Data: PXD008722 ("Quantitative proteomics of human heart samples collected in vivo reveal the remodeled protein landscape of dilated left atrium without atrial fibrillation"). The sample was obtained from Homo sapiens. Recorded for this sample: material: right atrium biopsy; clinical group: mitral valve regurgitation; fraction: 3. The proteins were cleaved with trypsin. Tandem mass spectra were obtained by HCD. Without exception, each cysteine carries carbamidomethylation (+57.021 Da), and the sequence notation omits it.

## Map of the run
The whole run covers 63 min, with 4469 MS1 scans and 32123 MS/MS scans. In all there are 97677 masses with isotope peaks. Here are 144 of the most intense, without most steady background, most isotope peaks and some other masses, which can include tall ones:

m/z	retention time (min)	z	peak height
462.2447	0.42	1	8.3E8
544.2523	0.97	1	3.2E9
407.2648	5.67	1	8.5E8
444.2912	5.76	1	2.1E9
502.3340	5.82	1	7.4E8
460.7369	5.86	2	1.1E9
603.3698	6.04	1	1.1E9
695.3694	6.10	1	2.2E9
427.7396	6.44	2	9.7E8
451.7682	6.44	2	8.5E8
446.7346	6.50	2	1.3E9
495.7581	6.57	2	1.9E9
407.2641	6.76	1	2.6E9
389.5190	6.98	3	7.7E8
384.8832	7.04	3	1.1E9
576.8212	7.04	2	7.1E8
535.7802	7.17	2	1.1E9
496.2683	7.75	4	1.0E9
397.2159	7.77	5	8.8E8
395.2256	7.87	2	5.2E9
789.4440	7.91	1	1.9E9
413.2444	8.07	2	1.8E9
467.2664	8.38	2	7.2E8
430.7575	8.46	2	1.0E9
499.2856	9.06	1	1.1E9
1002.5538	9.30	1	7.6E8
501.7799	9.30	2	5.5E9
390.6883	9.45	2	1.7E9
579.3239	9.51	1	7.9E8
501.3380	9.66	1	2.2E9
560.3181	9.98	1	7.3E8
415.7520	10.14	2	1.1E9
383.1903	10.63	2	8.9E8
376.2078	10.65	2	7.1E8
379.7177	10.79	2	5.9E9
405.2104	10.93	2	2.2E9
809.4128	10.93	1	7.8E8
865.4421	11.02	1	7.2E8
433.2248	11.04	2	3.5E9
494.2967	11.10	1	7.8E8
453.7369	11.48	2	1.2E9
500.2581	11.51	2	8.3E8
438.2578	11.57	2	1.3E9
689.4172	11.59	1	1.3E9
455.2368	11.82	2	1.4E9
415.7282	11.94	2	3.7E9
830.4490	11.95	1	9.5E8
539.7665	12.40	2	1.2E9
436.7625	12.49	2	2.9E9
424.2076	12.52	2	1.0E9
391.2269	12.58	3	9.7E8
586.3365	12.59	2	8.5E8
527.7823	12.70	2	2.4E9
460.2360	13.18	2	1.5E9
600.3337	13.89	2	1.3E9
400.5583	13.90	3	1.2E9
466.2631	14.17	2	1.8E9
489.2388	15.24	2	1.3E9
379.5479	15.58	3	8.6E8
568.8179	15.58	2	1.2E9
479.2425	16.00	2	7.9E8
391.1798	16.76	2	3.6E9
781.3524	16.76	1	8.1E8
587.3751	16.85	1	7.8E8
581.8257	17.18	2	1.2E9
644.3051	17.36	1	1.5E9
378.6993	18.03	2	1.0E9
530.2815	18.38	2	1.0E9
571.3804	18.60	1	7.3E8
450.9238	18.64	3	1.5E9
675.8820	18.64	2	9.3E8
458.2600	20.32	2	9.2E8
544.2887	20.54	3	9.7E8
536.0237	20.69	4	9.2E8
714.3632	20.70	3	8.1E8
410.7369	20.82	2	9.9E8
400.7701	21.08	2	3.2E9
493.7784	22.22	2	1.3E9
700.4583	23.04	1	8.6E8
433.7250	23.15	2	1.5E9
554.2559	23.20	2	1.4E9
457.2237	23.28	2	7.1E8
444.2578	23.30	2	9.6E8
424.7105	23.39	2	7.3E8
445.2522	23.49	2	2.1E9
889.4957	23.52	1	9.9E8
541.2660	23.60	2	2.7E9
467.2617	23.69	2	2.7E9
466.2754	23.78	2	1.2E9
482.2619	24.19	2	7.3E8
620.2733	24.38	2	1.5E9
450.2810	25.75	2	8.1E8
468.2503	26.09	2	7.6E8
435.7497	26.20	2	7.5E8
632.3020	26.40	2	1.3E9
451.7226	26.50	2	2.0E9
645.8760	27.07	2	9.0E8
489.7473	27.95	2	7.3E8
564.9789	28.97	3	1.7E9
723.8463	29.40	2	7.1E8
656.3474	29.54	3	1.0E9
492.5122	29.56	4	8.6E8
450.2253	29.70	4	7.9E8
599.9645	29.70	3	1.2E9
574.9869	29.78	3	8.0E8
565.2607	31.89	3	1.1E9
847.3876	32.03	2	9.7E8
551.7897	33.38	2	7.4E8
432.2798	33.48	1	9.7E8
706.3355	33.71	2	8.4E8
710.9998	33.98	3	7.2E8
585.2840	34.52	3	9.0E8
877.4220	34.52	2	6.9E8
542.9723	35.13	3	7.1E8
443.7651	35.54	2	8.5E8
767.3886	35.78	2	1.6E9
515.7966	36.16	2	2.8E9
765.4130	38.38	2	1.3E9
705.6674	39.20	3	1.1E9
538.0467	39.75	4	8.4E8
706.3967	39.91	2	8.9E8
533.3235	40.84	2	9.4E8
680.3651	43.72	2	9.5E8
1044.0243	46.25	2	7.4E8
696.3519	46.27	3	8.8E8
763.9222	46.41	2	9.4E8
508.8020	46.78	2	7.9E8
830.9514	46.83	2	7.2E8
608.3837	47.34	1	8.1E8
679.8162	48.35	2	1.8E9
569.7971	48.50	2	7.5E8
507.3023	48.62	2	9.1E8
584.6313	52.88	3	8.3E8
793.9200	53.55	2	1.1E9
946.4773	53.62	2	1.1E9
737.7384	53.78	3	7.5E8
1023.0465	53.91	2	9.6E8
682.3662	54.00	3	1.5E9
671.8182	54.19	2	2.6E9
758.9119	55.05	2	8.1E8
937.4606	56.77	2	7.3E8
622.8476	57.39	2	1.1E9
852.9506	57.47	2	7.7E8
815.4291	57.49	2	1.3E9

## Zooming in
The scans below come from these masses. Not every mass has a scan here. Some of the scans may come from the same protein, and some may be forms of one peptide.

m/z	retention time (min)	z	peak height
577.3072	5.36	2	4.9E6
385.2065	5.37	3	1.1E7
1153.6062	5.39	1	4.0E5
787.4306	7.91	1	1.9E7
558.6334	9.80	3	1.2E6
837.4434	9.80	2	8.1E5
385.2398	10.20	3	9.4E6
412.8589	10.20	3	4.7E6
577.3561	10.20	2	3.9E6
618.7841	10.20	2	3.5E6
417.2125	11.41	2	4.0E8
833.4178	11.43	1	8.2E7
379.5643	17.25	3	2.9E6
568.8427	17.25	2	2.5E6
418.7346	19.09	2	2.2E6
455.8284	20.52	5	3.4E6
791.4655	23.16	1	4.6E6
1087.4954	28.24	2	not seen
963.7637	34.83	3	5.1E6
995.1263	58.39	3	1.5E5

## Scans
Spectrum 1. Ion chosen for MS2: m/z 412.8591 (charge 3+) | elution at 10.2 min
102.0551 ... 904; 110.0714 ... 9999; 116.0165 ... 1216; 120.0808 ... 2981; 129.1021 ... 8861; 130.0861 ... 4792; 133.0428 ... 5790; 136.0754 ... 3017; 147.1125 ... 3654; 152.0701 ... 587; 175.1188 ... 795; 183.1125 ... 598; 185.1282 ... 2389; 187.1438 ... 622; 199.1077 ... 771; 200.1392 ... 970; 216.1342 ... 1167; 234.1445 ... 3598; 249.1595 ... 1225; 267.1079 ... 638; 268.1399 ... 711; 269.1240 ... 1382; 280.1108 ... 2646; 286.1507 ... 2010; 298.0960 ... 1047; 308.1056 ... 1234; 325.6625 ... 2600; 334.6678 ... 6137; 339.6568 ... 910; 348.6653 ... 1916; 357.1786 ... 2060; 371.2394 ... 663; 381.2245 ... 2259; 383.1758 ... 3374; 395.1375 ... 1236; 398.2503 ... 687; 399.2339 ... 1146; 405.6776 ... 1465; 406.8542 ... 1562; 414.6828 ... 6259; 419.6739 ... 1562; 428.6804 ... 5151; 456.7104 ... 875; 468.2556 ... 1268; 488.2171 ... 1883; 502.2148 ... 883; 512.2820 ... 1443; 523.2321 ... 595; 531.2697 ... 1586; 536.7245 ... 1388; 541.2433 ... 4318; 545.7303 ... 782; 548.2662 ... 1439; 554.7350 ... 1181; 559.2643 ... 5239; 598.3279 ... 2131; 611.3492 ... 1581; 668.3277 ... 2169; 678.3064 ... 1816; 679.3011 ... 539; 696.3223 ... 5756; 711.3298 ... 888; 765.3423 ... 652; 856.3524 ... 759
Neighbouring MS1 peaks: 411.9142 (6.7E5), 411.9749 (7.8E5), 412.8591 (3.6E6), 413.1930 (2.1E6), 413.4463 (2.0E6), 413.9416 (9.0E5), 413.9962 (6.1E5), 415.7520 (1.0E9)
Peak labels: y1 (147.1125) | y2 (234.1445) | y4 (541.2433) | y5 (678.3064) | y5^2+ (339.6568) | y6^2+ (419.6739) | b2 (286.1507) | b3 (399.2339) | b4 (559.2643) | b5 (696.3223) | b5^2+ (348.6653) | b6 (856.3524) | b6^2+ (428.6804) | b7^2+ (502.2148) | b8^2+ (545.7303) | y1-H2O (129.1021) | y1-NH3 (130.0861) | y2-H2O (216.1342) | y4-H2O (523.2321) | b2-H2O (268.1399) | b2-NH3 (269.1240) | b3-H2O (381.2245) | b5-NH3 (679.3011) | b8-H2O^2+ (536.7245) | a1 (102.0551) | a3 (371.2394) | a4 (531.2697) | a5 (668.3277) | p-H2O^3+ (406.8542) | internal CF-CO (280.1108) | internal CH (298.0960) | internal CF (308.1056) | internal CFS (395.1375) | imm(H) (110.0714) | imm(F) (120.0808) | imm(C(cam)) (133.0428)
ID: ERICHCFSK (confidence 99%)
Protein: DnaJ homolog subfamily C member 3 (DNAJC3, Q13217)

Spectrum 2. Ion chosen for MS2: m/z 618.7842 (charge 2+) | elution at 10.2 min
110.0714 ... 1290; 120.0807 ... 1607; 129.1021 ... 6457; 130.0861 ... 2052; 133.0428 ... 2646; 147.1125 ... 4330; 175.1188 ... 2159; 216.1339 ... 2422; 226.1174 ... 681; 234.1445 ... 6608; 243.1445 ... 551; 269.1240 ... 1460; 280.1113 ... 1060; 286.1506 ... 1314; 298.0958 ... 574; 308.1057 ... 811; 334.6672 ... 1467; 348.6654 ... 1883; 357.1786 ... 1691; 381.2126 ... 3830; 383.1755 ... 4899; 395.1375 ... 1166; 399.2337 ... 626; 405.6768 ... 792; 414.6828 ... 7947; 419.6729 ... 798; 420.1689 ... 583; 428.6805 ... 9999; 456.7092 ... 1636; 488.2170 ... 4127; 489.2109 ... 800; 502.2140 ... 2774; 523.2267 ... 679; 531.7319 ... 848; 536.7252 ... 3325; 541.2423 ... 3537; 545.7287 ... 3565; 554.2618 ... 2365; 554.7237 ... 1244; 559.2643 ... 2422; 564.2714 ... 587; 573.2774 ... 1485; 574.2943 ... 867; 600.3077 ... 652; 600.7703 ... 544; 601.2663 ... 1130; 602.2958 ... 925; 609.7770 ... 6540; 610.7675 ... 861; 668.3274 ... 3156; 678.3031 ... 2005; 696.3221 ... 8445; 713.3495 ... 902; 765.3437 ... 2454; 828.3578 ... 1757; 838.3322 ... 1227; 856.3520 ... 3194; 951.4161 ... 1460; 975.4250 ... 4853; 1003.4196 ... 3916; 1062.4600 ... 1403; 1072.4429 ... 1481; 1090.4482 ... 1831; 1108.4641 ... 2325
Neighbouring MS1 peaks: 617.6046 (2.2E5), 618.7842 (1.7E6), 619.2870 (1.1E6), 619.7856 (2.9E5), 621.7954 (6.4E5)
Same neutral mass as scan 1, at another charge and at about the same time. Recurring here: scan 1's b6^2+, b7^2+, b8^2+, y1, y2, y4, y5 and y6^2+.
Peak labels: y1 (147.1125) | y2 (234.1445) | y3 (381.2126) | y4 (541.2423) | y5 (678.3031) | y6 (838.3322) | y6^2+ (419.6729) | y7 (951.4161) | y8^2+ (554.2618) | b2 (286.1506) | b3 (399.2337) | b4 (559.2643) | b5 (696.3221) | b5^2+ (348.6654) | b6 (856.3520) | b6^2+ (428.6805) | b7 (1003.4196) | b7^2+ (502.2140) | b8 (1090.4482) | b8^2+ (545.7287) | y1-H2O (129.1021) | y1-NH3 (130.0861) | y2-H2O (216.1339) | y4-H2O (523.2267) | b2-NH3 (269.1240) | b6-NH3^2+ (420.1689) | b8-H2O (1072.4429) | b8-H2O^2+ (536.7252) | a5 (668.3274) | a6 (828.3578) | a7 (975.4250) | a8 (1062.4600) | p-H2O^2+ (609.7770) | internal CF-CO (280.1113) | internal CH (298.0958) | internal CF (308.1057) | internal CFS (395.1375) | imm(H) (110.0714) | imm(F) (120.0807) | imm(C(cam)) (133.0428)
ID: ERICHCFSK (confidence 99%)
Protein: DnaJ homolog subfamily C member 3 (DNAJC3, Q13217)

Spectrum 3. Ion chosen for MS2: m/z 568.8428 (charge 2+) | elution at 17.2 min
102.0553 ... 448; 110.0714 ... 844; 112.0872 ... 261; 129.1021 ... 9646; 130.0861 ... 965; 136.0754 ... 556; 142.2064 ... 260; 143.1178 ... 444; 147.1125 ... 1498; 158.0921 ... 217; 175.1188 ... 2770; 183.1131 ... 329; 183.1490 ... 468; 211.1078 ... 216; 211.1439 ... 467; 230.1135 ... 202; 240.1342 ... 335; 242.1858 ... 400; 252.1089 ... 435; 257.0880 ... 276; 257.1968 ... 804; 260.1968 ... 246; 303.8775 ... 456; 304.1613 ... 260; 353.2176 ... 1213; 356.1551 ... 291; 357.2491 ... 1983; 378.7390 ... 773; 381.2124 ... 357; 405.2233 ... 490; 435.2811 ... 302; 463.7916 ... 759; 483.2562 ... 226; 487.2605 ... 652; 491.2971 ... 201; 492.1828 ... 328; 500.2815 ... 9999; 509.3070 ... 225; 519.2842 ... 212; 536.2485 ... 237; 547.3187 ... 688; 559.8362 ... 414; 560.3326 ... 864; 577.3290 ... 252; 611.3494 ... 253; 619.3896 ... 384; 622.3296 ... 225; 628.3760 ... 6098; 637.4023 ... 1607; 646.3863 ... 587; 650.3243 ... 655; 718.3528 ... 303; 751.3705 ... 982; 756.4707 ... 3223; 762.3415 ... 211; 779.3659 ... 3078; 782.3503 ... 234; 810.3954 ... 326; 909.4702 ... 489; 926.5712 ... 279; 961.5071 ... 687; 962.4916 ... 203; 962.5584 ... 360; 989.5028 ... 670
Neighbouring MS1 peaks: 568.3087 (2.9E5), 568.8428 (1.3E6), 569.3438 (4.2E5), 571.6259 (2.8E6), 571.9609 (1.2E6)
Peak labels: y1 (175.1188) | y2 (304.1613) | y4 (500.2815) | y5 (628.3760) | y6 (756.4707) | y6^2+ (378.7390) | y7^2+ (435.2811) | y8 (926.5712) | y8^2+ (463.7916) | b2 (211.1078) | b4 (381.2124) | b5 (509.3070) | b6 (637.4023) | b9 (962.5584) | y1-NH3 (158.0921) | y4-NH3 (483.2562) | y5-NH3 (611.3494) | b5-H2O (491.2971) | b6-H2O (619.3896) | a2 (183.1131) | a3 (240.1342) | a4 (353.2176) | p-H2O^2+ (559.8362) | p-NH3^2+ (560.3326) | internal LK (242.1858) | internal KK (257.1968) | imm(E) (102.0553) | imm(R-NH3) (112.0872)
ID: (pyro)-QVGLKKPVER (confidence 99%)
Protein: Filamin-A-interacting protein 1 (FILIP1, Q7Z7B0)

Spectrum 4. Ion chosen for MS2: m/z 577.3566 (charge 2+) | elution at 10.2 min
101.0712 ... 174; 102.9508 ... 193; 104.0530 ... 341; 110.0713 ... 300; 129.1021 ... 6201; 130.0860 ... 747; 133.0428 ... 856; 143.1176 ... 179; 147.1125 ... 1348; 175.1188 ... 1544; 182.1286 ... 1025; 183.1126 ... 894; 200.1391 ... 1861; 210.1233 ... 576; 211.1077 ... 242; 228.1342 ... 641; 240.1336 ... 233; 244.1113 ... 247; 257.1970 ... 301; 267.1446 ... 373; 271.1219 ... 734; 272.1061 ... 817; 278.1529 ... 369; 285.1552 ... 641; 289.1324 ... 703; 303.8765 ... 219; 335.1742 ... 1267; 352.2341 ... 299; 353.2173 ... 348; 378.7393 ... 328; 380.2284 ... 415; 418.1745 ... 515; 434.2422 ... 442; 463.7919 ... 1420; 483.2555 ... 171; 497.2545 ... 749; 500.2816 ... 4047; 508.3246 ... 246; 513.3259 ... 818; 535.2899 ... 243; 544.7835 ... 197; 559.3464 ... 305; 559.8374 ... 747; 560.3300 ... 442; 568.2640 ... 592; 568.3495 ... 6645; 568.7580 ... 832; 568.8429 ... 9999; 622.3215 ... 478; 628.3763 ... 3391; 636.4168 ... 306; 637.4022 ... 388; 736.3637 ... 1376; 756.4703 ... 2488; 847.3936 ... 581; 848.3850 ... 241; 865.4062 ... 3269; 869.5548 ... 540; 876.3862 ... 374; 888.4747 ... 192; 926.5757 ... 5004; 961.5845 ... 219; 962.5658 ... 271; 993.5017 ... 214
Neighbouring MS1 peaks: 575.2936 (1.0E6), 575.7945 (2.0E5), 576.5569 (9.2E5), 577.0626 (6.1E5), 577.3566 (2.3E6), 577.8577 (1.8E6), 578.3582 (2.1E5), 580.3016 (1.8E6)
Relative to scan 3, this peptide measures about 17.03 Da heavier. The peaks in common include scan 3's y1, y4, y5, y6, y6^2+, y8 and y8^2+. Moved by the same mass: scan 3's b2 to 228.1342.
Peak labels: y1 (175.1188) | y4 (500.2816) | y5 (628.3763) | y6 (756.4703) | y6^2+ (378.7393) | y7 (869.5548) | y8 (926.5757) | y8^2+ (463.7919) | y9^2+ (513.3259) | b2 (228.1342) | b3 (285.1552) | y4-NH3 (483.2555) | b2-H2O (210.1233) | b2-NH3 (211.1077) | b3-H2O (267.1446) | b4-H2O (380.2284) | b5-H2O (508.3246) | b6-H2O (636.4168) | b6-NH3 (637.4022) | b9-H2O (961.5845) | b9-NH3 (962.5658) | a1 (101.0712) | a2 (200.1391) | p-H2O^2+ (568.3495) | p-NH3^2+ (568.8429) | internal KK (257.1970)
ID: QVGLKKPVER (confidence 99%)
Protein: Filamin-A-interacting protein 1 (FILIP1, Q7Z7B0)

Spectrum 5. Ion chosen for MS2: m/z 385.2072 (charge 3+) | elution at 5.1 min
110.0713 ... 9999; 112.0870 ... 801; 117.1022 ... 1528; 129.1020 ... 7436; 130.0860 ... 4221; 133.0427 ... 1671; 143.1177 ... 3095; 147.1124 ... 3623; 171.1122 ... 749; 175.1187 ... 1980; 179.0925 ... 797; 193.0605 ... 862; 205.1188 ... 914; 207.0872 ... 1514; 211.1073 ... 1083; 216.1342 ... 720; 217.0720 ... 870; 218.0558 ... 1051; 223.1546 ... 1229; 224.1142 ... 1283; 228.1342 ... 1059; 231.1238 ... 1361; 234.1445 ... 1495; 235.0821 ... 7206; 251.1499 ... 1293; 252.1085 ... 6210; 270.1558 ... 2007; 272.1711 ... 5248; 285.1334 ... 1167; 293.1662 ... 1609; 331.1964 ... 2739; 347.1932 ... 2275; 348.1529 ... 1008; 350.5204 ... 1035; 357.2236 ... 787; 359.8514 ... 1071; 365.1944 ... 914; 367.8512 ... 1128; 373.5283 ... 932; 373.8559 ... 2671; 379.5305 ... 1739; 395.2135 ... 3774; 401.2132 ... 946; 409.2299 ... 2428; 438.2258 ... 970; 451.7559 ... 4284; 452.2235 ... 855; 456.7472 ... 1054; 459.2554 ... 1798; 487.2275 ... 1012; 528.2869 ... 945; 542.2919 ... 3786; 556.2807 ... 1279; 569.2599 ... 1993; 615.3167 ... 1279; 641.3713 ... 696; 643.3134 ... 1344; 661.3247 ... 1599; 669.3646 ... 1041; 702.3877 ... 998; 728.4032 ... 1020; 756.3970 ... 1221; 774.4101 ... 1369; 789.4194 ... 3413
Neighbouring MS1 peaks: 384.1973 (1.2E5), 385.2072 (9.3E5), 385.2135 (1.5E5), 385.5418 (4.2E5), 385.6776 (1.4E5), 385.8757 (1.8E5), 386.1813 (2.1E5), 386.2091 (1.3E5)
Peak labels: y1 (147.1124) | y2 (234.1445) | y5 (459.2554) | y7 (702.3877) | y8 (789.4194) | y8^2+ (395.2135) | y9^2+ (451.7559) | y10^3+ (347.1932) | b2 (252.1085) | b3 (365.1944) | b4 (452.2235) | y1-H2O (129.1020) | y1-NH3 (130.0860) | y2-H2O (216.1342) | b2-NH3 (235.0821) | a2 (224.1142) | p-NH3^3+ (379.5305) | internal HL-CO (223.1546) | internal HL (251.1499) | imm(H) (110.0713) | imm(R-NH3) (112.0870)
ID: NHLSSRPGASK (confidence 99%)
Protein: Filamin-A-interacting protein 1 (FILIP1, Q7Z7B0)

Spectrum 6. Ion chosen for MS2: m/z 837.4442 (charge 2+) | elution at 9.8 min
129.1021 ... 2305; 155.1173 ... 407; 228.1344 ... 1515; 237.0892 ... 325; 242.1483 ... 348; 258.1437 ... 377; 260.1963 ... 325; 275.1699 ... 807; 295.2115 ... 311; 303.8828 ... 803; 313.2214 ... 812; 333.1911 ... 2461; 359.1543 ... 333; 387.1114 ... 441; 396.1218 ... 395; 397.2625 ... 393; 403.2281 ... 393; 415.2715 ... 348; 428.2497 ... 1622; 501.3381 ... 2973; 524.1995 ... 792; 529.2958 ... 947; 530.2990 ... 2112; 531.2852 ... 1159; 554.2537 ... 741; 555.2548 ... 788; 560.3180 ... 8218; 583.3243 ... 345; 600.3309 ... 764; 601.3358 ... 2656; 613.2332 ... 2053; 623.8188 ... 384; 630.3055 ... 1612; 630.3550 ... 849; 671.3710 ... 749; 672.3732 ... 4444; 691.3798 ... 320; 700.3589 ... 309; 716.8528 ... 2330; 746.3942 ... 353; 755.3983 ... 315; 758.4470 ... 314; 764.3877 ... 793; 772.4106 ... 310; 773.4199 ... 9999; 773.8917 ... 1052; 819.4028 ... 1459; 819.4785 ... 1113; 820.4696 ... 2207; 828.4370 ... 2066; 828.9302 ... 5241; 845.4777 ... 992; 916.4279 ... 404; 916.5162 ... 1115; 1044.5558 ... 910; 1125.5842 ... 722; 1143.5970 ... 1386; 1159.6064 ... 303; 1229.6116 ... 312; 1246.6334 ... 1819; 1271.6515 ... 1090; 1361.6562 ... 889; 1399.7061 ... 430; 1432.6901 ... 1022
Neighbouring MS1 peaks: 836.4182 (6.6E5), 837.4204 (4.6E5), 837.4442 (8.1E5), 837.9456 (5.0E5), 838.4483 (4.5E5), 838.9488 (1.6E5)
Peak labels: y2 (275.1699) | y3 (403.2281) | y4 (531.2852) | y5 (630.3550) | y6 (758.4470) | y7 (845.4777) | y8 (916.5162) | y10 (1159.6064) | y11 (1246.6334) | y11^2+ (623.8188) | y12 (1361.6562) | y13 (1432.6901) | y13^2+ (716.8528) | b3 (313.2214) | b4 (428.2497) | b6 (630.3055) | b9 (916.4279) | b11 (1143.5970) | b12 (1271.6515) | b13 (1399.7061) | b13^2+ (700.3589) | b14^2+ (764.3877) | y1-H2O (129.1021) | y2-NH3 (258.1437) | y11-NH3 (1229.6116) | b3-H2O (295.2115) | b11-H2O (1125.5842) | p-H2O^2+ (828.4370) | p-NH3^2+ (828.9302)
ID: KLADSDQASKVQQQK (confidence 99%)
Protein: Nuclear mitotic apparatus protein 1 (NUMA1, Q14980)

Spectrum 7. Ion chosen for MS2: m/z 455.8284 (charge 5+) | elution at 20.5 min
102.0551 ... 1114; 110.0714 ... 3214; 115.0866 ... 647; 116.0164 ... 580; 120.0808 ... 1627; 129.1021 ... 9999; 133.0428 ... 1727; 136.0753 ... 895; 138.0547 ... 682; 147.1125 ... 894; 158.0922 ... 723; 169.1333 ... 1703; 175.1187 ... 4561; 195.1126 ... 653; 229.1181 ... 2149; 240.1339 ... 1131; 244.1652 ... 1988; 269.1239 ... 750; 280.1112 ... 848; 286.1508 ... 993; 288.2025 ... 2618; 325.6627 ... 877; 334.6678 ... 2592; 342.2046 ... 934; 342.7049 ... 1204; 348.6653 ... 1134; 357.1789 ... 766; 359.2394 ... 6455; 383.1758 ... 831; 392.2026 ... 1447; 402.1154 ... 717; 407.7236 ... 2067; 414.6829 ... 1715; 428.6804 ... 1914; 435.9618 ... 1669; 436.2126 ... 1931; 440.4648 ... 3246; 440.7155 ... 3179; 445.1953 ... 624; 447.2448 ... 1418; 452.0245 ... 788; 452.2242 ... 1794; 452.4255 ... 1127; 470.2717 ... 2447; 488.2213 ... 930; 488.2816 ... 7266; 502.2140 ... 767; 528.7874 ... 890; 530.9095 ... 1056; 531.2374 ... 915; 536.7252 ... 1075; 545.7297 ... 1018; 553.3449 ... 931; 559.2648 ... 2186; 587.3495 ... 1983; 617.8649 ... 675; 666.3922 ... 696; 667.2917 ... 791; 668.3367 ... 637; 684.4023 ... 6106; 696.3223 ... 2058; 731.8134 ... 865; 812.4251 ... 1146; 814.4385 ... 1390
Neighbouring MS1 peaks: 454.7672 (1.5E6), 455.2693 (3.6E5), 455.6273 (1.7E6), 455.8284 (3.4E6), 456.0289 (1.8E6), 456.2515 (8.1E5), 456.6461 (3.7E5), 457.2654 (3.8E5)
Peak labels: y1 (175.1187) | y2 (288.2025) | y3 (359.2394) | y4 (488.2816) | y5 (587.3495) | y6 (684.4023) | y6^2+ (342.7049) | y9^2+ (528.7874) | b2 (286.1508) | b4 (559.2648) | b5 (696.3223) | b5^2+ (348.6653) | b6^2+ (428.6804) | b7^2+ (502.2140) | b8^2+ (545.7297) | b10^2+ (667.2917) | b10^3+ (445.1953) | b11^2+ (731.8134) | b12^3+ (530.9095) | y1-NH3 (158.0922) | y4-H2O (470.2717) | y6-H2O (666.3922) | b2-NH3 (269.1239) | b8-H2O^2+ (536.7252) | a1 (102.0551) | p-H2O^5+ (452.0245) | p-NH3^5+ (452.2242) | internal VE (229.1181) | imm(H) (110.0714) | imm(F) (120.0808) | imm(C(cam)) (133.0428) | p-NH3^5+ M+1 (452.4255)
ID: ERICHCFSKDEKPVEAIR selected as M+1 (confidence 99%)
Protein: DnaJ homolog subfamily C member 3 (DNAJC3, Q13217)

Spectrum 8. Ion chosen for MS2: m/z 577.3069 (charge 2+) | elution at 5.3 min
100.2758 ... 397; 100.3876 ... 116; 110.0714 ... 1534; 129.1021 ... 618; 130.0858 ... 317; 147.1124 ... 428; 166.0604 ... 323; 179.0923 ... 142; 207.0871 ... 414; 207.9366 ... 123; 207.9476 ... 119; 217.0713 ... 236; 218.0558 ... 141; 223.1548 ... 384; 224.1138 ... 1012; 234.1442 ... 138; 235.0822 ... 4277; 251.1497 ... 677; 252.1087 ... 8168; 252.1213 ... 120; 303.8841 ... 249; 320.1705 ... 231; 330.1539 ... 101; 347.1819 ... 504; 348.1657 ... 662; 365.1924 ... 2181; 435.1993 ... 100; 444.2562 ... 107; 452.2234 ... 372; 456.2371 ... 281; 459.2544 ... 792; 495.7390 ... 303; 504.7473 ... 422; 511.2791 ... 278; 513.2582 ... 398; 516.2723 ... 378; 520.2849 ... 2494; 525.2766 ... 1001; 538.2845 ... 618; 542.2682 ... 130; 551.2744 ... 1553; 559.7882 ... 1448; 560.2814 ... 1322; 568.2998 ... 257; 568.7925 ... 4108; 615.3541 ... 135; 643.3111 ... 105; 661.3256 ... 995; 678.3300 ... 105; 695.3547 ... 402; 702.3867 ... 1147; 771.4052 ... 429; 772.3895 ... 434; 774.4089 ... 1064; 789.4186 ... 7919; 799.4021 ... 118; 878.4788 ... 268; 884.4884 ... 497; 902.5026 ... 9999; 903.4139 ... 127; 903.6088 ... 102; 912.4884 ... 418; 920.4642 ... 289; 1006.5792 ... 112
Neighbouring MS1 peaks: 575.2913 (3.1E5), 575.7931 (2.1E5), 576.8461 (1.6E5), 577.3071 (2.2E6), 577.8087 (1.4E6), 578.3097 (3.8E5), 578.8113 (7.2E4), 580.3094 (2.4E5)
The same neutral mass as scan 5, in a different charge state and at about the same time. The peaks in common include that scan's b2, b3, b4, y1, y2, y5, y7 and y8.
Peak labels: y1 (147.1124) | y2 (234.1442) | y5 (459.2544) | y6 (615.3541) | y7 (702.3867) | y8 (789.4186) | y9 (902.5026) | y10^2+ (520.2849) | b2 (252.1087) | b3 (365.1924) | b4 (452.2234) | b6 (695.3547) | b9 (920.4642) | y1-H2O (129.1021) | y1-NH3 (130.0858) | y8-H2O (771.4052) | y8-NH3 (772.3895) | y9-H2O (884.4884) | y10-H2O^2+ (511.2791) | b2-NH3 (235.0822) | b3-H2O (347.1819) | b3-NH3 (348.1657) | b4-NH3 (435.1993) | b6-NH3 (678.3300) | b10-NH3^2+ (495.7390) | a2 (224.1138) | p-H2O^2+ (568.2998) | p-NH3^2+ (568.7925) | internal HL-CO (223.1548) | internal HL (251.1497) | internal LSSR (444.2562) | imm(H) (110.0714)
ID: NHLSSRPGASK (confidence 99%)
Protein: Filamin-A-interacting protein 1 (FILIP1, Q7Z7B0)

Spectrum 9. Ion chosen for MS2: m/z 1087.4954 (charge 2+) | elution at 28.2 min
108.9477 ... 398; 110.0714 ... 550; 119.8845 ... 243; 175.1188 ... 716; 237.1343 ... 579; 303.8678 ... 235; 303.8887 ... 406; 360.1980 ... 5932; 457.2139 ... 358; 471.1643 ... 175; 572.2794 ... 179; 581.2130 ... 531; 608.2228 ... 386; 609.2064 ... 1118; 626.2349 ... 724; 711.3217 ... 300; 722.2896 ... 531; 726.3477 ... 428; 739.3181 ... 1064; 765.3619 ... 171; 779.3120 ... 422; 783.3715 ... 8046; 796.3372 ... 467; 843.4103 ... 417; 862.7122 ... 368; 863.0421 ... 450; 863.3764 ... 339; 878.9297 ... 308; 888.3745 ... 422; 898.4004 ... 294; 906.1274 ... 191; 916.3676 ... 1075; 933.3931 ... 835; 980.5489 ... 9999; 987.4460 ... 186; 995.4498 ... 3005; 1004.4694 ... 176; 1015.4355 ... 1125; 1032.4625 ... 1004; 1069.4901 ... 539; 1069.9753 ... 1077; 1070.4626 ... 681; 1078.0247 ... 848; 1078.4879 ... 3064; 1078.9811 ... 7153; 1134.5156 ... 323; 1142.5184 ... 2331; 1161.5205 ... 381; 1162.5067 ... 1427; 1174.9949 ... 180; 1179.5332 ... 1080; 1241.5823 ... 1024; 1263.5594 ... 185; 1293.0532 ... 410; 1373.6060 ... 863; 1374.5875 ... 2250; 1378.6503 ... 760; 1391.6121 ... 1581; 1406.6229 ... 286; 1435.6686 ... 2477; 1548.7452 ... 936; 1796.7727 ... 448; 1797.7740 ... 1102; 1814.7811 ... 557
Peak labels: y1 (175.1188) | y3 (360.1980) | y5 (572.2794) | y7 (726.3477) | y8 (783.3715) | y9 (898.4004) | y10 (995.4498) | y11 (1142.5184) | y12 (1241.5823) | y13 (1378.6503) | y14 (1435.6686) | y15 (1548.7452) | y16^2+ (843.4103) | y17^2+ (878.9297) | b5 (626.2349) | b6 (739.3181) | b7 (796.3372) | b8 (933.3931) | b9 (1032.4625) | b10 (1179.5332) | b12 (1391.6121) | b17 (1814.7811) | y4-H2O (457.2139) | b4-H2O (471.1643) | b5-H2O (608.2228) | b5-NH3 (609.2064) | b6-NH3 (722.2896) | b7-NH3 (779.3120) | b8-NH3 (916.3676) | b9-NH3 (1015.4355) | b10-H2O (1161.5205) | b10-NH3 (1162.5067) | b12-H2O (1373.6060) | b12-NH3 (1374.5875) | b17-H2O (1796.7727) | b17-NH3 (1797.7740) | a6 (711.3217) | a9 (1004.4694) | p-H2O^2+ (1078.4879) | p-NH3^2+ (1078.9811) | internal HV (237.1343) | imm(H) (110.0714)
ID: QCEAHLGHVFPDGPGPN(deam)GQR (confidence 99%)
Protein: Methionine-R-sulfoxide reductase B2, mitochondrial (MSRB2, Q9Y3D2)

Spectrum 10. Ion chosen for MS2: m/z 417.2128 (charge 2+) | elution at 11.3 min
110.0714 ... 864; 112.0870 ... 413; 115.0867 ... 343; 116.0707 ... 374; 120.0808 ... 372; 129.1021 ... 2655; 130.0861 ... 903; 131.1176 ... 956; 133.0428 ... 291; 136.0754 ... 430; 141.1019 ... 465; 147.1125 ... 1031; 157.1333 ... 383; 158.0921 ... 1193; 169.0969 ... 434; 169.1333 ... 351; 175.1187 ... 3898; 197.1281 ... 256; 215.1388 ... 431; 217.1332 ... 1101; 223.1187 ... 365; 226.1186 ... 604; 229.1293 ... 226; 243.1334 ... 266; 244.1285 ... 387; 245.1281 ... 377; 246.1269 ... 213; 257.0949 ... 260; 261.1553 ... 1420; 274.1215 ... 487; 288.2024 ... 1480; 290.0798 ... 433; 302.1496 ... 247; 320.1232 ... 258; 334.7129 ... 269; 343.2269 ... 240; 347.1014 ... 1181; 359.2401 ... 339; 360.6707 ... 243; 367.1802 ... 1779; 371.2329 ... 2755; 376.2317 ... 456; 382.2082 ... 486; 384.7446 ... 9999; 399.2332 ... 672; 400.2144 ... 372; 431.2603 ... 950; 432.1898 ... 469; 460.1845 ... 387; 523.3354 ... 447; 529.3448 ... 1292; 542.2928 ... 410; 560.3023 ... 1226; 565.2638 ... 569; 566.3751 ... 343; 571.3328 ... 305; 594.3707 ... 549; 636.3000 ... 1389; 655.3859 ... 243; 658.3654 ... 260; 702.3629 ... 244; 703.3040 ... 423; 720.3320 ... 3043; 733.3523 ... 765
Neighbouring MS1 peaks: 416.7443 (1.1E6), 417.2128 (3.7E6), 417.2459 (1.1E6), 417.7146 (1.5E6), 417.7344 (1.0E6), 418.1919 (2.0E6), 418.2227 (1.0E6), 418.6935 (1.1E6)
Peak labels: y1 (147.1125) | y2 (261.1553) | y4 (431.2603) | y5 (560.3023) | y6 (720.3320) | y6^2+ (360.6707) | b2 (274.1215) | b4 (460.1845) | y1-H2O (129.1021) | y1-NH3 (130.0861) | y2-NH3 (244.1285) | y5-H2O (542.2928) | y6-NH3 (703.3040) | a2 (246.1269) | a4 (432.1898) | imm(C(cam)) (133.0428)
ID: ICEGINK (confidence 99%)
Protein: Tumor necrosis factor alpha-induced protein 8-like protein 3 (TNFAIP8L3, Q5GJ75)

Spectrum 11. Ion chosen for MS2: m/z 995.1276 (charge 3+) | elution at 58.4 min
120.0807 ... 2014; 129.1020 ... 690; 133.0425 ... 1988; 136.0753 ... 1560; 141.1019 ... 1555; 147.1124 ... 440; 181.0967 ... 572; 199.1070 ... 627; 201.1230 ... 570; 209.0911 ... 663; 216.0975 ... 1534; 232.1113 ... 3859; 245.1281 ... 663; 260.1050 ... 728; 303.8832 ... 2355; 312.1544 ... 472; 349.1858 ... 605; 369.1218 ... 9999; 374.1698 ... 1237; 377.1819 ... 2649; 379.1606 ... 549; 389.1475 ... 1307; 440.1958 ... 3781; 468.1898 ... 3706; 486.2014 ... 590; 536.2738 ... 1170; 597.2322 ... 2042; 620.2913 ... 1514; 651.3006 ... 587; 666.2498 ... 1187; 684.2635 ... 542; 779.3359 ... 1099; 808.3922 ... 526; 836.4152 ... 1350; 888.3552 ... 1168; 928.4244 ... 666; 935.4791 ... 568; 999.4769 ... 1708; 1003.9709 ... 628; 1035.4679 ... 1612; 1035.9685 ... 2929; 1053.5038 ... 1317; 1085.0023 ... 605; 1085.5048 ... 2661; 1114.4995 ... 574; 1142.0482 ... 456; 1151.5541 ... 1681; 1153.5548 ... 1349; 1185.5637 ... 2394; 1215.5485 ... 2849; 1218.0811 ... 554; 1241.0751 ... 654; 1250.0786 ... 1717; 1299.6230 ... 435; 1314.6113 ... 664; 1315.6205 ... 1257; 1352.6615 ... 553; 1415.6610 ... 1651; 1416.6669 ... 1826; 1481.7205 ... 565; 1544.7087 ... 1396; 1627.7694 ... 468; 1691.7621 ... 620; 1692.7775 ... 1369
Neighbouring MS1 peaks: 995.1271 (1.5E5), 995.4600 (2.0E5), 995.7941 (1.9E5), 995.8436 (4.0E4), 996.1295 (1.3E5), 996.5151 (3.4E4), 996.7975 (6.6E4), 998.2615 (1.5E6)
Peak labels: y1 (147.1124) | y4 (536.2738) | y5 (651.3006) | y7 (836.4152) | y8 (999.4769) | y9 (1114.4995) | y10 (1215.5485) | y11 (1314.6113) | y12 (1415.6610) | y13 (1544.7087) | y14 (1691.7621) | y17^2+ (1035.4679) | y18^2+ (1085.0023) | b4 (486.2014) | y1-H2O (129.1020) | y8-CH4SO (935.4791) | y10-CH4SO (1151.5541) | y14-CH4SO (1627.7694) | y21-NH3^2+ (1241.0751) | b2-H2O (209.0911) | b3-H2O (369.1218) | b4-H2O (468.1898) | b5-H2O (597.2322) | b6-H2O (684.2635) | a2 (199.1070) | internal SL (201.1230) | internal SQ (216.0975) | internal CV-CO (232.1113) | internal CV (260.1050) | internal YGK (349.1858) | internal SQY (379.1606) | internal CVE (389.1475) | imm(F) (120.0807) | imm(C(cam)) (133.0425) | imm(Y) (136.0753) | y17^2+ M+1 (1035.9685) | y12 M+1 (1416.6669)
ID: EPCVESLVSQYFQ(deam)TVTDYGKDLM(ox)EK (confidence 95%)
Protein: Apolipoprotein A-II (APOA2, P02652)

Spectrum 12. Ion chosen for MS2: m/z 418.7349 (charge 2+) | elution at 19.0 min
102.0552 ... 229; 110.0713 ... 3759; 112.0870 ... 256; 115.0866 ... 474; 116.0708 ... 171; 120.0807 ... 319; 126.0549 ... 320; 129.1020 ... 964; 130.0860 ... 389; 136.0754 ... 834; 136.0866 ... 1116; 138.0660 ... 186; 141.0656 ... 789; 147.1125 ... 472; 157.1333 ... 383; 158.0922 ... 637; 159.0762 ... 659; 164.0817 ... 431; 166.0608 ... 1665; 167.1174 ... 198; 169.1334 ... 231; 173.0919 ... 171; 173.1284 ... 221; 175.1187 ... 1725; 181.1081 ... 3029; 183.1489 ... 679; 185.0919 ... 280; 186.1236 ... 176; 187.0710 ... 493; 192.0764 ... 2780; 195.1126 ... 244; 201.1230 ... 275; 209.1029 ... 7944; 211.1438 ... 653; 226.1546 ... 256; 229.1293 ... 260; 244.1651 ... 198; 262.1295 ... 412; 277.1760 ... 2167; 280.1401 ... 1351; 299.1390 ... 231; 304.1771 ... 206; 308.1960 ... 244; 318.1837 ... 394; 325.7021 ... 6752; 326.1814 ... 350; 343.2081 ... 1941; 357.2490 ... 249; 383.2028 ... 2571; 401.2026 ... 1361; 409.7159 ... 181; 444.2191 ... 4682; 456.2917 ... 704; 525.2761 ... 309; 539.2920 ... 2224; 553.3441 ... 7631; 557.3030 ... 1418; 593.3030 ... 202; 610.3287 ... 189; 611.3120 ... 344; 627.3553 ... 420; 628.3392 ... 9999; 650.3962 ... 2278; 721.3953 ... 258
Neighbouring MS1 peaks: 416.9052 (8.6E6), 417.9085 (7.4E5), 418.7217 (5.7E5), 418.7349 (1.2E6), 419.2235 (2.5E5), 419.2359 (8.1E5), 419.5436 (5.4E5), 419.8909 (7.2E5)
Peak labels: y1 (175.1187) | y3 (343.2081) | y4 (456.2917) | y5 (553.3441) | y5^2+ (277.1760) | y6 (650.3962) | y6^2+ (325.7021) | b2 (187.0710) | y1-NH3 (158.0922) | y2-NH3 (229.1293) | y3-NH3 (326.1814) | a2 (159.0762) | internal PPL (308.1960) | imm(R-NH3) (112.0870)
ID: ADPPLPAR (confidence 98%)
Protein: T-box transcription factor TBX20 (TBX20, Q9UMR3)

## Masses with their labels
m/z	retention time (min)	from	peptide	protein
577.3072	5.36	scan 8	NHLSSRPGASK	FILIP1
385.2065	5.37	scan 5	NHLSSRPGASK	FILIP1
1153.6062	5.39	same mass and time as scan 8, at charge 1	NHLSSRPGASK	FILIP1
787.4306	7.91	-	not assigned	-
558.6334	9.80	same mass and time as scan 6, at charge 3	KLADSDQASKVQQQK	NUMA1
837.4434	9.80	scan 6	KLADSDQASKVQQQK	NUMA1
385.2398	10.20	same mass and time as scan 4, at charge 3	QVGLKKPVER	FILIP1
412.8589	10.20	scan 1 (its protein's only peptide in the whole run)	ERICHCFSK	DNAJC3 (rests on one peptide)
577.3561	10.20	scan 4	QVGLKKPVER	FILIP1
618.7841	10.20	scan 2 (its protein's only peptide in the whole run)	ERICHCFSK	DNAJC3 (rests on one peptide)
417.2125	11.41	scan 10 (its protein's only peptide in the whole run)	ICEGINK	TNFAIP8L3 (rests on one peptide)
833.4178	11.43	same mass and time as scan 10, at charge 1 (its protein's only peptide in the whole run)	ICEGINK	TNFAIP8L3 (rests on one peptide)
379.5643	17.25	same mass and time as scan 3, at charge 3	(pyro)-QVGLKKPVER	FILIP1
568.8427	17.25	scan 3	(pyro)-QVGLKKPVER	FILIP1
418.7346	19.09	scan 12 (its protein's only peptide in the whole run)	ADPPLPAR	TBX20 (rests on one peptide)
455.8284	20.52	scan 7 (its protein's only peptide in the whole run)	ERICHCFSKDEKPVEAIR selected as M+1	DNAJC3 (rests on one peptide)
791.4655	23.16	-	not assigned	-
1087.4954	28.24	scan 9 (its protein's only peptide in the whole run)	QCEAHLGHVFPDGPGPN(deam)GQR	MSRB2 (rests on one peptide)
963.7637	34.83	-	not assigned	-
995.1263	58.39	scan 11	EPCVESLVSQYFQ(deam)TVTDYGKDLM(ox)EK	APOA2

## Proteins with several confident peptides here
- Scans 1, 2 and 7: 2 peptides of DnaJ homolog subfamily C member 3 (DNAJC3, Q13217). These scans cover residues 310-327 of its 504 residues.
- Scans 3, 4, 5 and 8: 2 peptides of Filamin-A-interacting protein 1 (FILIP1, Q7Z7B0). These scans cover residues 840-849 and 1114-1124 of its 1213 residues.